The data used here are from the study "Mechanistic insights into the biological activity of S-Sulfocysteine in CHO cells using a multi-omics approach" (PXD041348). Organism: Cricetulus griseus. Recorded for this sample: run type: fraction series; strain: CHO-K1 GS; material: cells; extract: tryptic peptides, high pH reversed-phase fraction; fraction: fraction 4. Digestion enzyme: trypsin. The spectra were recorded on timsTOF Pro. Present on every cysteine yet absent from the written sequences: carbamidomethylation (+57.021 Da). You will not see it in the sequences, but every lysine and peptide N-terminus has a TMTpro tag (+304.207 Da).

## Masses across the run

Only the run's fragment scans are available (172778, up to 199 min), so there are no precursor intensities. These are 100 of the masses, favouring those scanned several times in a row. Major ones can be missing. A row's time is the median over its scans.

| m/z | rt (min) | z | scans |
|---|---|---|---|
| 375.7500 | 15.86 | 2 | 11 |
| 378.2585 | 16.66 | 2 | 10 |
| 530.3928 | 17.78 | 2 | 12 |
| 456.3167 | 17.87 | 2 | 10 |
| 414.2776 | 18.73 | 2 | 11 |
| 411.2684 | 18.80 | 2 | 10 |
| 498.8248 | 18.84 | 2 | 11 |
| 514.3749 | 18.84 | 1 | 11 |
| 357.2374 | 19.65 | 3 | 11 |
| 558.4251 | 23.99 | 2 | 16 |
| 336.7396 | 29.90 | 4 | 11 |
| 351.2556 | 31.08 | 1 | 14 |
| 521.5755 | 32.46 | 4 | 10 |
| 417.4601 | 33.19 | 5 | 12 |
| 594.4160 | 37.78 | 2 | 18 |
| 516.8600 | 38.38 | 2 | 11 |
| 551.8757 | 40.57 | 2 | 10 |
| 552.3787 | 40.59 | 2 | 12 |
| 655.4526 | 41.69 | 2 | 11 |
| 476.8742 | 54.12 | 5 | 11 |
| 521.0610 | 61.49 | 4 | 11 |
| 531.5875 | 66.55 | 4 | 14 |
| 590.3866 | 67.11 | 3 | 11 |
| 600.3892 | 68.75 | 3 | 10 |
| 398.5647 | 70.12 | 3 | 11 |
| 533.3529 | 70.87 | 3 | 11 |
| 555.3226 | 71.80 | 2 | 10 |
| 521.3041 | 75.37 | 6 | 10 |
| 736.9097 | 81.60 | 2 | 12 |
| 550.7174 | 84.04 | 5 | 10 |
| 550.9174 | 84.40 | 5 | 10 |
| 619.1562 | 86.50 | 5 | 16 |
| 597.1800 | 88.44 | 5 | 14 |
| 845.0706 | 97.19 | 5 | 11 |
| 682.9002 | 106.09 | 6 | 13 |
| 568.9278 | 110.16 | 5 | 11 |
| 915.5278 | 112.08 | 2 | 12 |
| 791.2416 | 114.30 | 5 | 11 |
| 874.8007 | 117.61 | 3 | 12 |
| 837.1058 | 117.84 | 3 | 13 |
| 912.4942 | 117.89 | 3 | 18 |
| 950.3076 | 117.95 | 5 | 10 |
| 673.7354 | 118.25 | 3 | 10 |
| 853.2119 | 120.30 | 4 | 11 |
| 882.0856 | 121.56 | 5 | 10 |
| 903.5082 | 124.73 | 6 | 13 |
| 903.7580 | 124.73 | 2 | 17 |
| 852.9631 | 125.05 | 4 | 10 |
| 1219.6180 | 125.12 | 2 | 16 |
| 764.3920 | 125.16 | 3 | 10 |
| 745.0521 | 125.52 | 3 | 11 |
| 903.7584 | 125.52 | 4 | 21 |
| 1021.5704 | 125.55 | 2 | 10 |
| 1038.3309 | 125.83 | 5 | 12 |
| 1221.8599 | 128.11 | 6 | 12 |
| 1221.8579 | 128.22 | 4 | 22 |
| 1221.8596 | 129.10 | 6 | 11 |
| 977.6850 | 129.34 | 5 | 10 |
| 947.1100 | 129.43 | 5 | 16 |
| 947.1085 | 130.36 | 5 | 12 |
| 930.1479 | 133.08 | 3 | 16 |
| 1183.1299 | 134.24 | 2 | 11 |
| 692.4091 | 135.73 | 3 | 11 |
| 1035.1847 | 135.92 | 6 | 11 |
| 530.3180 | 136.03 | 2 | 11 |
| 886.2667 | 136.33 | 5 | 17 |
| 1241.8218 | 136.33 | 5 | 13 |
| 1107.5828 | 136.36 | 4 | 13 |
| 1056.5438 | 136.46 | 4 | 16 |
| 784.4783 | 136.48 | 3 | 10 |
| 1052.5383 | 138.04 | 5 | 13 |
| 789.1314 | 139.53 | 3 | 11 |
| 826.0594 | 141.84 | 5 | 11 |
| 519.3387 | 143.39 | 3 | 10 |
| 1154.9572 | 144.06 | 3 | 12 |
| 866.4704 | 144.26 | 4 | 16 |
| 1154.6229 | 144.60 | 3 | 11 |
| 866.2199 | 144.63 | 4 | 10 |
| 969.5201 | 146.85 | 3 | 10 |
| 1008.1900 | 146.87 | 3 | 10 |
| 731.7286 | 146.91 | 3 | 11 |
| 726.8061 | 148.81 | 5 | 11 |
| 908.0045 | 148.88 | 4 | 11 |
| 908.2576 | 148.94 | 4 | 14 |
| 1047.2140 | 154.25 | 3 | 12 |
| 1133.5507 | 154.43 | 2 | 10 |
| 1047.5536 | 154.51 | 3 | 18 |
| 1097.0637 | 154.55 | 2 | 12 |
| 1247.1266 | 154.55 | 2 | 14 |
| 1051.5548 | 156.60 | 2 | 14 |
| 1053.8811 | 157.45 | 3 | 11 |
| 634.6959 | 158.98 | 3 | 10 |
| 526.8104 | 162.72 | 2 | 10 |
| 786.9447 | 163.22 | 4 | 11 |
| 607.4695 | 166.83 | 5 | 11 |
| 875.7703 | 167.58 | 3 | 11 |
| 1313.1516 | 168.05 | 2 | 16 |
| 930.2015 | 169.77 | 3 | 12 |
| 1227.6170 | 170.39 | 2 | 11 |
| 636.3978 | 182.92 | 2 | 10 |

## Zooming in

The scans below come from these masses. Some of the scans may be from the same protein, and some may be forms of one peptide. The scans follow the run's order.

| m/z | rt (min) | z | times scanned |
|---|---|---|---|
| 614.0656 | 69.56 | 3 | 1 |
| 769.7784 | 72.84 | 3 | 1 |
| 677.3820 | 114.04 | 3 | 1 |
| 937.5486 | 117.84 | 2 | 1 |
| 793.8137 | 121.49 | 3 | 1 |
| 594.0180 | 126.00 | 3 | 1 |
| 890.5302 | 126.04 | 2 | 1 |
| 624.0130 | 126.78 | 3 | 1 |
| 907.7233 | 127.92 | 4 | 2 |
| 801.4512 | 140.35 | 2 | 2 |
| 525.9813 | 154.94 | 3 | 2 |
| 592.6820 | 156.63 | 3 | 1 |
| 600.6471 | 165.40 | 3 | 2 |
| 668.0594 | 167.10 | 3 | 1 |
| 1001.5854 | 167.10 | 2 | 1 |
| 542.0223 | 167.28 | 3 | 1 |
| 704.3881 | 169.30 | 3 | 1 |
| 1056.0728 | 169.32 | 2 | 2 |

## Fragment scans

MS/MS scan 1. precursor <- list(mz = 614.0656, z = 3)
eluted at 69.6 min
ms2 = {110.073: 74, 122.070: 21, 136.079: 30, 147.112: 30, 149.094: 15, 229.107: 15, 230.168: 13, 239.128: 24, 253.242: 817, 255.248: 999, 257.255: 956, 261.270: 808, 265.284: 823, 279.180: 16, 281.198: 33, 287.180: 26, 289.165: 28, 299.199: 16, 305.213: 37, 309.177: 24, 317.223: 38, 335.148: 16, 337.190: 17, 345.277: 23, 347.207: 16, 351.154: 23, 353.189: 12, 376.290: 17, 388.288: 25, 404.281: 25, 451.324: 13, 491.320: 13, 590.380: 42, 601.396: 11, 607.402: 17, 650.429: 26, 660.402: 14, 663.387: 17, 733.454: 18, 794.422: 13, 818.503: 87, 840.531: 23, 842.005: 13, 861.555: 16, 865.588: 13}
Candidates:
- VSVKPAQAK [90%]
Protein: Treacle protein isoform X2 (Tcof1, A0A9J7GTW8)
Annotated peaks: tag ion = 305.213; a1 = 376.290; b1 = 404.281; y1 = 451.324; b2 = 491.320; b3 = 590.380; y5 = 818.503

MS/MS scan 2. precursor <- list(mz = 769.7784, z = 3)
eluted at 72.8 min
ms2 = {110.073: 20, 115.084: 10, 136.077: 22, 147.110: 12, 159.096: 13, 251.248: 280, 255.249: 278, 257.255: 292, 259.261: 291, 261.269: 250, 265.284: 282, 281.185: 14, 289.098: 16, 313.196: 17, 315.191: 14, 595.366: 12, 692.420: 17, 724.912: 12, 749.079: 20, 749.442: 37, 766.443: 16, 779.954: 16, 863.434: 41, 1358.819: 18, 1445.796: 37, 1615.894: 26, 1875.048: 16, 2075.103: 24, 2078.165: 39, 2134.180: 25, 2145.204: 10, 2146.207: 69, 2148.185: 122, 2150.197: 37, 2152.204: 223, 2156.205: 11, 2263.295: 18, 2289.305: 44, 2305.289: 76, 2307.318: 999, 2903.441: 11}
Candidates:
- SQQVRPASTVSLGPSGK [90%]
Protein: Treacle protein isoform X2 (Tcof1, A0A9J7GTW8)
Annotated peaks: y3 = 595.366; y4 = 692.420; y5 = 749.442; b11 = 1445.796; b13 = 1615.894; precursor = 2307.318

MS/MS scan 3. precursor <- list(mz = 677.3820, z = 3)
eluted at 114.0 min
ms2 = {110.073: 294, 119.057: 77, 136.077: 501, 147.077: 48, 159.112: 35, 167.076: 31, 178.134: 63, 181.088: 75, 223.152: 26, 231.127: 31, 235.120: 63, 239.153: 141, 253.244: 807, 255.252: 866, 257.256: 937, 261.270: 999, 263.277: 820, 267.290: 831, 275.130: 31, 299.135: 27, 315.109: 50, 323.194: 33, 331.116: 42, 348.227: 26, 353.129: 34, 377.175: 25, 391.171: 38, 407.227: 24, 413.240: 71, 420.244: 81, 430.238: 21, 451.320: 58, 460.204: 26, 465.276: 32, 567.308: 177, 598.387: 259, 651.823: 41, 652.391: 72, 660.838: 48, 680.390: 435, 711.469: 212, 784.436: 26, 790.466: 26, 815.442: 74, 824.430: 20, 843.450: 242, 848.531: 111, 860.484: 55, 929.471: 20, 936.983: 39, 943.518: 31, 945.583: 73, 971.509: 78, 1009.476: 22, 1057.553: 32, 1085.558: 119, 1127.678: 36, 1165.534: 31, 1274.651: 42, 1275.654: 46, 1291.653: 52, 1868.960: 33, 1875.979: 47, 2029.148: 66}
Candidates:
- DFIYQNPHIFK [99%]
Protein: Protein HTATIP2 (H671_3g10108, A0A061IB05)
Annotated peaks: immonium H = 110.073; immonium Y = 136.077; b1 = 420.244; y1 = 451.320; b2 = 567.308; y2 = 598.387; b8-NH3²⁺ = 651.823; a3 = 652.391; b3 = 680.390; y3 = 711.469; b4 = 843.450; y4 = 848.531; a5 = 943.518; y5 = 945.583; b5 = 971.509; b6 = 1085.558

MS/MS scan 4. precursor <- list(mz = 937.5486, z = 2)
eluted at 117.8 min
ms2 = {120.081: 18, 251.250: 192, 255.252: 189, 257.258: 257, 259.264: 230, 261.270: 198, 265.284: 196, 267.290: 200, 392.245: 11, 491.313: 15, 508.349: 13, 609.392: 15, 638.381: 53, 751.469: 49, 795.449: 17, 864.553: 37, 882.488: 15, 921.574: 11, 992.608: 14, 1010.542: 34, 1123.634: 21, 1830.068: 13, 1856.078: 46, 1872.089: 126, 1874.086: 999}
Candidates:
- SVFILGASGETGK [90%]
Protein: Protein HTATIP2 (H671_3g10108, A0A061IB05)
Annotated peaks: immonium F = 120.081; b1 = 392.245; b2 = 491.313; y2 = 508.349; y3 = 609.392; b3 = 638.381; b4 = 751.469; y5 = 795.449; b5 = 864.553; y6 = 882.488; b6 = 921.574; b7 = 992.608; y8 = 1010.542; y9 = 1123.634; precursor = 1874.086

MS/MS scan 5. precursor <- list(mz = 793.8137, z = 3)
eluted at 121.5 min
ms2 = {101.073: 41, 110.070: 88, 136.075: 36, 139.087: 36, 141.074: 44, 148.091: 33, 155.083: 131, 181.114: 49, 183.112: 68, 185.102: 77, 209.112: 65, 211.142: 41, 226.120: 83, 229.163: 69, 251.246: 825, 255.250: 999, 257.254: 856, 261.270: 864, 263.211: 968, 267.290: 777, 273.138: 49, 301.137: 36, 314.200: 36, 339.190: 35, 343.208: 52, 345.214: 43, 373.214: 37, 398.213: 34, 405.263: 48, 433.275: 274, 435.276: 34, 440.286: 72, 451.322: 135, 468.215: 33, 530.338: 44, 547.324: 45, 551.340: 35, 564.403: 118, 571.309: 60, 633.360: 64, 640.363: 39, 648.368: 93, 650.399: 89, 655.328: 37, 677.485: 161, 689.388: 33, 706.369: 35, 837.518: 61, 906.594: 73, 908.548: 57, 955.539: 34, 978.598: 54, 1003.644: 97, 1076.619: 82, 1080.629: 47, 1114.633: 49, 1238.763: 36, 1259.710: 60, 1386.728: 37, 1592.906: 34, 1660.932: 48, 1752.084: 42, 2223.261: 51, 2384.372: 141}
Candidates:
- QPPPLAATPQAPTQILK [90%]
Protein: Leucine-rich repeat and WD repeat-containing protein 1 (Lrwd1, A0A8C2QKM5)
Annotated peaks: b1 = 433.275; y1 = 451.322; y2 = 564.403; y9²⁺ = 650.399; y3 = 677.485; b5 = 837.518; y5 = 906.594; b6 = 908.548; y6 = 1003.644; b8 = 1080.629

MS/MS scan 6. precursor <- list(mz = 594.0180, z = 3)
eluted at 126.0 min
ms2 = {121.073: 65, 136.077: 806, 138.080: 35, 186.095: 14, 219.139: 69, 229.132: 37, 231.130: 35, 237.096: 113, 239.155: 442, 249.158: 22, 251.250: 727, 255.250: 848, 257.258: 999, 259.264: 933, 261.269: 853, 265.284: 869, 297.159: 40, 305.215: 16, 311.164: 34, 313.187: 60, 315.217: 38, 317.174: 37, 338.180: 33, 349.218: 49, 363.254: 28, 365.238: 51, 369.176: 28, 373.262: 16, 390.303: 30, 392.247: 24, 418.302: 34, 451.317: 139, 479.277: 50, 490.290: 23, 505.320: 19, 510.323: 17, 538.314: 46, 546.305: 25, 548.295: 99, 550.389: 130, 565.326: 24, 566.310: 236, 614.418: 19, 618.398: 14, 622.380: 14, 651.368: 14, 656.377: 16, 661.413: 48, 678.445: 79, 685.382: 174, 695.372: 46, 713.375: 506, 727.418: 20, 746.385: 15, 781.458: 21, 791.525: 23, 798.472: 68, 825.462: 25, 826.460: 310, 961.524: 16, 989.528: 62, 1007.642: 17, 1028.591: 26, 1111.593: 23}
Candidates:
- SSSFLYLQVK [99%]
Protein: Protein HTATIP2 (H671_3g10108, A0A061IB05)
Annotated peaks: immonium Y = 136.077; tag ion = 305.215; b1 = 392.247; y1 = 451.317; b2 = 479.277; a3 = 538.314; b3-H2O = 548.295; y2 = 550.389; b3 = 566.310; y3-NH3 = 661.413; y3 = 678.445; a4 = 685.382; b4-H2O = 695.372; b4 = 713.375; y4 = 791.525; b5 = 826.460; a6 = 961.524; b6 = 989.528

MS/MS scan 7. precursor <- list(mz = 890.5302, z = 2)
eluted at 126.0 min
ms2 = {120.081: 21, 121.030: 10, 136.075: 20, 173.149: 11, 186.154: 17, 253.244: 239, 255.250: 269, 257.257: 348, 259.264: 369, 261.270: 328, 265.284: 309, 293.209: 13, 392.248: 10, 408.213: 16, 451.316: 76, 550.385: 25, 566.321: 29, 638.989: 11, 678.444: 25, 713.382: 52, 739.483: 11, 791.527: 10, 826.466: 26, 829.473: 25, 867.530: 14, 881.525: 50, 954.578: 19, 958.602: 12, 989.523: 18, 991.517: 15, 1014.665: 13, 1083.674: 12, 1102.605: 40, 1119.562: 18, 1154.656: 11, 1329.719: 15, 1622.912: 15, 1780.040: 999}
Same neutral mass as scan 6, at another charge and at about the same time. Shared peaks include scan 6's b3, b4, b5, b6, y1, y2, y3 and y4.
Candidates:
- SSSFLYLQVK [90%]
Protein: Protein HTATIP2 (H671_3g10108, A0A061IB05)
Annotated peaks: immonium F = 120.081; immonium Y = 136.075; b1 = 392.248; y1 = 451.316; y2 = 550.385; b3 = 566.321; y3 = 678.444; b4 = 713.382; y4 = 791.527; b5 = 826.466; precursor-H2O²⁺ = 881.525; y5 = 954.578; b6 = 989.523; b7 = 1102.605; b9 = 1329.719; precursor = 1780.040

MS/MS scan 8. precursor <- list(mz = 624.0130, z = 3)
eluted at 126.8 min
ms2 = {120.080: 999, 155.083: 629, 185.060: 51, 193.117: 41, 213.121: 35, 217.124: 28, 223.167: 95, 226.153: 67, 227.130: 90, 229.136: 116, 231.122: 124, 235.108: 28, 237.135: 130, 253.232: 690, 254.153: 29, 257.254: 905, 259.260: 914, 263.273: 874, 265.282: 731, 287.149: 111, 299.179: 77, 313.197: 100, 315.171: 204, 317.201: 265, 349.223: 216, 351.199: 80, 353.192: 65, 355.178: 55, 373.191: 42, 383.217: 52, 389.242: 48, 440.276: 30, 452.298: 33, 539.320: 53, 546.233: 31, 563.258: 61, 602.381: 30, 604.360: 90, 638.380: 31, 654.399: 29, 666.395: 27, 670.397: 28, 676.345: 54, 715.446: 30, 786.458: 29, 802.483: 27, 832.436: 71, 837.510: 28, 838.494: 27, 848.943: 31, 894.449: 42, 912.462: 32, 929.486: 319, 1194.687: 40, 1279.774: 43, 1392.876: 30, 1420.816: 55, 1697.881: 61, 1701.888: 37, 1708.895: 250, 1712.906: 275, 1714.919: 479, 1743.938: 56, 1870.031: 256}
Candidates:
- FSVFRPGVLLCDR [99%]
Protein: Protein HTATIP2 (H671_3g10108, A0A061IB05)
Annotated peaks: immonium F = 120.080; b2 = 539.320; y4-NH3 = 546.233; y4 = 563.258; b3 = 638.380; b9²⁺ = 654.399; y5 = 676.345; y7 = 832.436; y8-NH3 = 912.462; y8 = 929.486; b8 = 1194.687; precursor = 1870.031

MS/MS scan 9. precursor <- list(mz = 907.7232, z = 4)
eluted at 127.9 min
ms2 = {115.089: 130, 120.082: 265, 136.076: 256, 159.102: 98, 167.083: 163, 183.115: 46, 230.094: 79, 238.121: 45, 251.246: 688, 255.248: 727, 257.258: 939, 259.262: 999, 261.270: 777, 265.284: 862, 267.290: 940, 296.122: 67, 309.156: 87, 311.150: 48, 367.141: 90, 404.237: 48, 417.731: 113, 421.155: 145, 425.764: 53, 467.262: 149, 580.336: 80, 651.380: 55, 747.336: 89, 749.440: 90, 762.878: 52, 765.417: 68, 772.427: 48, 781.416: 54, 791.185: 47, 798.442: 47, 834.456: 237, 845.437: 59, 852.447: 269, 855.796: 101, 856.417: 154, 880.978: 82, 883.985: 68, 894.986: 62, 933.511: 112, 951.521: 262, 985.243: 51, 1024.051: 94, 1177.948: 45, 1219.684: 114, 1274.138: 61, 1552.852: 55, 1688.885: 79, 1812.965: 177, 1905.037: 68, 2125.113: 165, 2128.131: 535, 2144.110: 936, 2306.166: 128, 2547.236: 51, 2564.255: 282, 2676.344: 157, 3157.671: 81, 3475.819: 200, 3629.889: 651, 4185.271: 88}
Candidates:
- QFANSVLPCYPGSNVENNLWQRPSNK [90%]
Protein: E3 ubiquitin-protein ligase (Ubr3, A0A9J7G4N0)
Annotated peaks: immonium F = 120.082; immonium Y = 136.076; internal PCY = 421.155; b2 = 580.336; b3 = 651.380; y4 = 749.440; b4 = 765.417; y10-NH3²⁺ = 772.427; b5-H2O = 834.456; y11²⁺ = 845.437; b5 = 852.447; y12²⁺ = 894.986; b6-H2O = 933.511; b6 = 951.521; y15²⁺ = 1024.051; y7 = 1219.684; y19-NH3²⁺ = 1274.138; y16 = 2144.110; y19-NH3 = 2547.236; y19 = 2564.255

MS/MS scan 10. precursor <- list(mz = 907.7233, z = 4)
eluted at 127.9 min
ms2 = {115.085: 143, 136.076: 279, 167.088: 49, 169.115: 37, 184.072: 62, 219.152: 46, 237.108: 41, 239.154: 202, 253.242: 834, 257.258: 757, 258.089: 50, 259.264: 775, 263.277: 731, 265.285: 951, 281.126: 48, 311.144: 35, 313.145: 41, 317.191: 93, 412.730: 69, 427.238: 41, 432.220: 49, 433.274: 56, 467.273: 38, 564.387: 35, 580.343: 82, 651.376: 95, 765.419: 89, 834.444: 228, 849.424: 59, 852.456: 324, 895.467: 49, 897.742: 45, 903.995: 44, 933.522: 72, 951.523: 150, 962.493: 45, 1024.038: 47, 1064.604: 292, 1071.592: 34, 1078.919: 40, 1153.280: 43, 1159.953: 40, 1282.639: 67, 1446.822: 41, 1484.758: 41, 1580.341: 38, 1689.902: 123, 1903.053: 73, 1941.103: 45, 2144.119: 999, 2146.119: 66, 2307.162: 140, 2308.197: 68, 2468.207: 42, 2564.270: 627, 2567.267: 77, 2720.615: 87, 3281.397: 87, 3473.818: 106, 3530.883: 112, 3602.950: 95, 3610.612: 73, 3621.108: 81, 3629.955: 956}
The same precursor as scan 9 and at about the same time. The peaks in common include that scan's b2, b3, b4, b5, b6, y15²⁺, y16 and y19.
Candidates:
- QFANSVLPCYPGSNVENNLWQRPSNK [90%]
Protein: E3 ubiquitin-protein ligase (Ubr3, A0A9J7G4N0)
Annotated peaks: immonium Y = 136.076; b1 = 433.274; b2 = 580.343; b3 = 651.376; b4 = 765.419; b5-H2O = 834.444; b5 = 852.456; b6-H2O = 933.522; b6 = 951.523; y15²⁺ = 1024.038; b7 = 1064.604; y19²⁺ = 1282.639; y9 = 1446.822; b10 = 1484.758; y11 = 1689.902; y16 = 2144.119; y19 = 2564.270

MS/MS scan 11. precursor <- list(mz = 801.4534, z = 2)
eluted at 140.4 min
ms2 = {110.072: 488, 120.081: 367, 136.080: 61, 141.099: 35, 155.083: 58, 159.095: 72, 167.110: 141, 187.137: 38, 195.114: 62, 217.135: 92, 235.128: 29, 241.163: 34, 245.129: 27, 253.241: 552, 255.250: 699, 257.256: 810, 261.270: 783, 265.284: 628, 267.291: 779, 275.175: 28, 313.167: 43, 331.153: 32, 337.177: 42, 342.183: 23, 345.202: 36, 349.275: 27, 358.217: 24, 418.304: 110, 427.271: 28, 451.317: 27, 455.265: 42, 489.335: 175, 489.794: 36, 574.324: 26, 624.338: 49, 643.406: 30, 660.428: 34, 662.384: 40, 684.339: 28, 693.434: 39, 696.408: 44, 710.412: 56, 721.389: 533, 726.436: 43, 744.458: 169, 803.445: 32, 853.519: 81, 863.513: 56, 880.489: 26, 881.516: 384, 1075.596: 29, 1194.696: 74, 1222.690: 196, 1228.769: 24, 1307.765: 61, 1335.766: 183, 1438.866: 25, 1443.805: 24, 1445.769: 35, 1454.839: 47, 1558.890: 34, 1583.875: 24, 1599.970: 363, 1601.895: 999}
Candidates: none found

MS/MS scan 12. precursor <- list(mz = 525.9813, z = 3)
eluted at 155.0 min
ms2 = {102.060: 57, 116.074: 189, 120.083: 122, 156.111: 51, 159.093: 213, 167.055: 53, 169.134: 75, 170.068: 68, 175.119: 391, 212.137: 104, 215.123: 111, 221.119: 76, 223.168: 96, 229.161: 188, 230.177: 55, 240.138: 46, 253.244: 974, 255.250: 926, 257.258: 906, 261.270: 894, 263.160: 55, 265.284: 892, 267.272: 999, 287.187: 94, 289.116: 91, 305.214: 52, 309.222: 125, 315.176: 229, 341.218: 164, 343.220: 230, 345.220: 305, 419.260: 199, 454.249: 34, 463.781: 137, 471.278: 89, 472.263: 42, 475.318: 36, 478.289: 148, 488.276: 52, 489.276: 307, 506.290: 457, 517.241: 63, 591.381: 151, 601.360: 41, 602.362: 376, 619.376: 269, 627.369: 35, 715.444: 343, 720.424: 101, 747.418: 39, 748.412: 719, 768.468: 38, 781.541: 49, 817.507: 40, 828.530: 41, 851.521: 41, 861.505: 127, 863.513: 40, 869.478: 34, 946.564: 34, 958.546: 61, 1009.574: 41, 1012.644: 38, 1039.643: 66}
Candidates:
- NSLEILLGSIGR [99%]
Protein: COMM domain-containing protein 3 (LOC100754672, A0A3L7I2B0)
Annotated peaks: y1 = 175.119; tag ion = 305.214; y3 = 345.220; b1 = 419.260; a2 = 478.289; b2-H2O = 488.276; y5 = 489.276; b2 = 506.290; a3 = 591.381; b3-H2O = 601.360; y6 = 602.362; b3 = 619.376; y7 = 715.444; a4 = 720.424; b4 = 748.412; y8 = 828.530; b5 = 861.505

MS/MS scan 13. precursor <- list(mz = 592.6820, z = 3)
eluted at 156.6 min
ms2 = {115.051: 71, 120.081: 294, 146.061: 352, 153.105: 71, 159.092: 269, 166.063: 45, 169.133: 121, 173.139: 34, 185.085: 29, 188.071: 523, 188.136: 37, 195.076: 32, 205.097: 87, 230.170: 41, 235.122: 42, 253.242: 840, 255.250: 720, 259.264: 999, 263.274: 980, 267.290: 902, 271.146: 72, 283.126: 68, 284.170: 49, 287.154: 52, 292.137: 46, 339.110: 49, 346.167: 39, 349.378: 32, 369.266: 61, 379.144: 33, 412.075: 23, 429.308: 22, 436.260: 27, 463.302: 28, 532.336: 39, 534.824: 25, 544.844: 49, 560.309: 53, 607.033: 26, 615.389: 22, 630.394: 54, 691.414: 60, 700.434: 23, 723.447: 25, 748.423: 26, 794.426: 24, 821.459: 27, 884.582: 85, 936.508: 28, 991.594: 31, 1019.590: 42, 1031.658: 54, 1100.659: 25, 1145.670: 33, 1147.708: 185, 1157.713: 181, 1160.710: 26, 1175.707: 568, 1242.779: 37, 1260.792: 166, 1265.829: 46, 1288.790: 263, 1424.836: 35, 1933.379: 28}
Candidates:
- KFFGSLPVSW [99%]
Protein: Protein HTATIP2 (H671_3g10108, A0A061IB05)
Annotated peaks: immonium F = 120.081; immonium W = 159.092; y1 = 205.097; b1²⁺ = 369.266; b4²⁺ = 544.844; b2 = 884.582; b3 = 1031.658; a5 = 1147.708; b5-H2O = 1157.713; b5 = 1175.707; a6 = 1260.792; b6 = 1288.790

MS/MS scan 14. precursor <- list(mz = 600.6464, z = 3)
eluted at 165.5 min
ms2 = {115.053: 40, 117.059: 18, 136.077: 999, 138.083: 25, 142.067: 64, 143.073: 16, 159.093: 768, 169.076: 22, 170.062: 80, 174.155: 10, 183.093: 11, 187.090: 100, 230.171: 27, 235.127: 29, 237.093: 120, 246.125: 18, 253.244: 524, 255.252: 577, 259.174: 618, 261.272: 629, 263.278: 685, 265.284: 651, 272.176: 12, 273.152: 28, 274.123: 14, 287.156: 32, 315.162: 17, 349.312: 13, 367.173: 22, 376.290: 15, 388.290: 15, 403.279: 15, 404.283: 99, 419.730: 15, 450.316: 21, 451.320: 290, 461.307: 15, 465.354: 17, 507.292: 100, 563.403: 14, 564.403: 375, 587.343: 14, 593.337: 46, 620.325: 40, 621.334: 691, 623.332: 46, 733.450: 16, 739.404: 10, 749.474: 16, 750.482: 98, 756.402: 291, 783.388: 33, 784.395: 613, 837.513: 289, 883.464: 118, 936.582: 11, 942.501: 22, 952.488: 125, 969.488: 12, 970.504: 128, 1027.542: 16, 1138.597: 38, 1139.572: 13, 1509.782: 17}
Candidates: not identified

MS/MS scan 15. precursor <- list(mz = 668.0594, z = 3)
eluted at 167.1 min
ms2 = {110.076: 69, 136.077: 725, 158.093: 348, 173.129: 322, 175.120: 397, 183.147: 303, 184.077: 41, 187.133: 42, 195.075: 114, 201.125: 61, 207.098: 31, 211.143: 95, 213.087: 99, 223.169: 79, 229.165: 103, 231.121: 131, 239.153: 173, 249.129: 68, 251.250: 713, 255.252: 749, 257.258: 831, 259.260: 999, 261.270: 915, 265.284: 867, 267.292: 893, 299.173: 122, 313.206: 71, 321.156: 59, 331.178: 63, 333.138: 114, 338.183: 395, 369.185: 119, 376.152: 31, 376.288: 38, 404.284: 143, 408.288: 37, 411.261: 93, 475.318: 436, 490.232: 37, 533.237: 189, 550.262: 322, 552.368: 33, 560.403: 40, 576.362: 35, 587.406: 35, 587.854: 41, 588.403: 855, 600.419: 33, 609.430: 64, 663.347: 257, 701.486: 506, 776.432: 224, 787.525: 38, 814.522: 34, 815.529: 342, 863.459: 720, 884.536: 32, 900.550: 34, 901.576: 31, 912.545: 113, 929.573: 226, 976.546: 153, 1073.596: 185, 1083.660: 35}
Candidates:
- VALLNNPLSIIPDYR [99%]
Protein: Nischarin (Nisch, A0A9J7EWY4)
Annotated peaks: immonium Y = 136.077; y1-NH3 = 158.093; internal LS-CO = 173.129; y1 = 175.120; internal PL-CO = 183.147; internal LS = 201.125; internal PL = 211.143; internal PD = 213.087; y2-NH3 = 321.156; y2 = 338.183; internal PDY = 376.152; a1 = 376.288; b1 = 404.284; internal PLSI = 411.261; b2 = 475.318; y4-NH3 = 533.237; y4 = 550.262; a3 = 560.403; b3 = 588.403; y5 = 663.347; b4 = 701.486; y6 = 776.432; b5 = 815.529; y7 = 863.459; a6 = 901.576; b6-NH3 = 912.545; b6 = 929.573; y8 = 976.546; y9 = 1073.596

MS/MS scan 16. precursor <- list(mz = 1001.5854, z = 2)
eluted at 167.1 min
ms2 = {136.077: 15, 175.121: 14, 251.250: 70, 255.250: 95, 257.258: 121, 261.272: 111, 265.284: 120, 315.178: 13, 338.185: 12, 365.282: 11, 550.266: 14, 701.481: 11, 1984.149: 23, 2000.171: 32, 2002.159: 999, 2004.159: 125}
Same neutral mass as scan 15, at another charge and at about the same time. Recurring here: that scan's b4, y1, y2 and y4.
Candidates:
- VALLNNPLSIIPDYR [90%]
Protein: Nischarin (Nisch, A0A9J7EWY4)
Annotated peaks: immonium Y = 136.077; y1 = 175.121; y2 = 338.185; y4 = 550.266; b4 = 701.481; precursor = 2002.159

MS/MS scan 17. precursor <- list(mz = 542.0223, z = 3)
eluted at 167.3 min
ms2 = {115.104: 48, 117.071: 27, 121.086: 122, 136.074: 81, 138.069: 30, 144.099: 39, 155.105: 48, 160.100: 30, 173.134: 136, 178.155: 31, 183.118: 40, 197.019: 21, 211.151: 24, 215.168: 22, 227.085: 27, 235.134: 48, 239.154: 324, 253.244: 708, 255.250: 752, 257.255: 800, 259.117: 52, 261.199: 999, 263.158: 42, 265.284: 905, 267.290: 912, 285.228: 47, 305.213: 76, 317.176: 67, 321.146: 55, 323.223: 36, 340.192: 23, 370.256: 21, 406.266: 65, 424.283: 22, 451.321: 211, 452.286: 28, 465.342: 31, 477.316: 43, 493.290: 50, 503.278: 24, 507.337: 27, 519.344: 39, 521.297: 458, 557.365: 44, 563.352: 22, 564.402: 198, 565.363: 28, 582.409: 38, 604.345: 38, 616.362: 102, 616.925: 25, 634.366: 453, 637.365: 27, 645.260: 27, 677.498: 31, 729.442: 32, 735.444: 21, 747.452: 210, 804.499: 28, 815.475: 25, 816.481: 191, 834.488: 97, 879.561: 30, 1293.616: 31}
Candidates:
- ESILSLLIK [99%]
Protein: E3 ubiquitin-protein ligase (Ubr3, A0A9J7G4N0)
Annotated peaks: tag ion = 305.213; a1 = 406.266; y1 = 451.321; a2 = 493.290; b2-H2O = 503.278; b2 = 521.297; y2 = 564.402; b3-H2O = 616.362; b3 = 634.366; y3 = 677.498; b4-H2O = 729.442; b4 = 747.452; b5-H2O = 816.481; b5 = 834.488

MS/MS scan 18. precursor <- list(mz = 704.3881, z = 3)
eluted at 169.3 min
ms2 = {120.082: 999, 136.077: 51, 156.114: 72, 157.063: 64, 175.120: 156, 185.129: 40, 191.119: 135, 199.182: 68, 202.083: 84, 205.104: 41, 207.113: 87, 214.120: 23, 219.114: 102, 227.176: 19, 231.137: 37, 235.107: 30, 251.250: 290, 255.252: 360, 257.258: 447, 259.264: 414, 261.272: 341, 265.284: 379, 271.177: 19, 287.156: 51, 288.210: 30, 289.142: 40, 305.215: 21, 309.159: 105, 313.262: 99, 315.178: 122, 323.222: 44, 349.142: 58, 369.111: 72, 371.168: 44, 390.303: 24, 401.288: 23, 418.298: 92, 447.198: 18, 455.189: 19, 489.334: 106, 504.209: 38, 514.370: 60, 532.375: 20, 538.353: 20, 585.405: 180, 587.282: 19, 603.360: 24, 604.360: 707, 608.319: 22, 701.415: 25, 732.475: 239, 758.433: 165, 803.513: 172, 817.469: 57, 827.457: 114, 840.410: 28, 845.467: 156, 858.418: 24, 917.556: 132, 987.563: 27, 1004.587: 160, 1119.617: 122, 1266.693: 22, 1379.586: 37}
Candidates:
- LADPGSFDSNAFALLLR [99%]
Protein: COMM domain-containing protein 3 (LOC100754672, A0A3L7I2B0)
Annotated peaks: immonium F = 120.082; y1 = 175.120; internal AL = 185.129; internal AF-CO = 191.119; internal LL-CO = 199.182; internal SN = 202.083; internal SF-CO = 207.113; internal AF = 219.114; internal LL = 227.176; internal SF = 235.107; y2-NH3 = 271.177; tag ion = 305.215; a1 = 390.303; y3 = 401.288; b1 = 418.298; b2 = 489.334; internal PGSFD = 504.209; y4 = 514.370; y5 = 585.405; b3 = 604.360; b4 = 701.415; y6 = 732.475; b5 = 758.433; y7 = 803.513; a6 = 817.469; b6-H2O = 827.457; b6 = 845.467; y8 = 917.556; y9-NH3 = 987.563; y9 = 1004.587; y10 = 1119.617; y11 = 1266.693

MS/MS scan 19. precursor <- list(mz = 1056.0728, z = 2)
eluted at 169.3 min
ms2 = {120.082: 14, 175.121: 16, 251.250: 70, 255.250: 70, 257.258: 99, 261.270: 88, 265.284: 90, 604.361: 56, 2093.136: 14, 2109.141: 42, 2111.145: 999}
Candidates:
- LADPGSFDSNAFALLLR [60%]
- something unlisted [40%]
Protein: COMM domain-containing protein 3 (LOC100754672, A0A3L7I2B0), if the peptide is right
Annotated peaks: immonium F = 120.082; y1 = 175.121; b3 = 604.361; precursor = 2111.145

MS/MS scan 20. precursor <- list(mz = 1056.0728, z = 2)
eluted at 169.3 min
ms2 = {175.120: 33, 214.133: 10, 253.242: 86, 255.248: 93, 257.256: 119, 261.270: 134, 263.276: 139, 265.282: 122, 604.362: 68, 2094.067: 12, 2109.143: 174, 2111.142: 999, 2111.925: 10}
Candidates:
- LADPGSFDSNAFALLLR [60%]
- something unlisted [40%]
Protein: COMM domain-containing protein 3 (LOC100754672, A0A3L7I2B0), if the peptide is right
Annotated peaks: y1 = 175.120; b3 = 604.362; precursor = 2111.142

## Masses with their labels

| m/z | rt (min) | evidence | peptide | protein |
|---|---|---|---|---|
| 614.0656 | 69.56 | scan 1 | VSVKPAQAK | Tcof1 |
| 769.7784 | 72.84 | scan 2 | SQQVRPASTVSLGPSGK | Tcof1 |
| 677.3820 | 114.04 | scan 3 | DFIYQNPHIFK | Protein HTATIP2 (A0A061IB05) |
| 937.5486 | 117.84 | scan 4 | SVFILGASGETGK | Protein HTATIP2 (A0A061IB05) |
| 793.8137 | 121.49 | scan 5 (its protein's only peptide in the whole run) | QPPPLAATPQAPTQILK | Lrwd1 (rests on one peptide) |
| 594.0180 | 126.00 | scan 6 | SSSFLYLQVK | Protein HTATIP2 (A0A061IB05) |
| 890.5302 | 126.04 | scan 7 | SSSFLYLQVK | Protein HTATIP2 (A0A061IB05) |
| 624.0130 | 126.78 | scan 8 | FSVFRPGVLLCDR | Protein HTATIP2 (A0A061IB05) |
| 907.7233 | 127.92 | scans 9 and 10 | QFANSVLPCYPGSNVENNLWQRPSNK | Ubr3 |
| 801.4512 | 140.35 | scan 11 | no label | - |
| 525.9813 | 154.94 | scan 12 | NSLEILLGSIGR | COMM domain-containing protein 3 (A0A3L7I2B0) |
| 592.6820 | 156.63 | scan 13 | KFFGSLPVSW | Protein HTATIP2 (A0A061IB05) |
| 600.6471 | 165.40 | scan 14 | no label | - |
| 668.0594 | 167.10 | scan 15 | VALLNNPLSIIPDYR | Nisch |
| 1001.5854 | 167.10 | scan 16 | VALLNNPLSIIPDYR | Nisch |
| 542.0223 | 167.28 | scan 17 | ESILSLLIK | Ubr3 |
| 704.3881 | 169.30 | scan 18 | LADPGSFDSNAFALLLR | COMM domain-containing protein 3 (A0A3L7I2B0) |
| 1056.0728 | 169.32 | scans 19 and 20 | LADPGSFDSNAFALLLR (uncertain) | COMM domain-containing protein 3 (A0A3L7I2B0), if the peptide is right |

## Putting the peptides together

- Scans 1 and 2: 2 peptides of Treacle protein isoform X2 (Tcof1, A0A9J7GTW8). These scans cover residues 217-225 and 442-458 of its 1348 residues.
- Scans 3, 4, 6, 7, 8 and 13: 5 peptides of Protein HTATIP2 (H671_3g10108, A0A061IB05). These scans cover residues 53-65, 171-180, 195-207, 219-228 and 464-474 of its 476 residues.
- Scans 9, 10 and 17: 2 peptides of E3 ubiquitin-protein ligase (Ubr3, A0A9J7G4N0). These scans cover residues 1494-1502 and 1772-1797 of its 2300 residues.
- Scans 12 and 18: 2 peptides of COMM domain-containing protein 3 (LOC100754672, A0A3L7I2B0). These scans cover residues 14-30 and 109-120 of its 195 residues. Scans 19 and 20 may belong here too.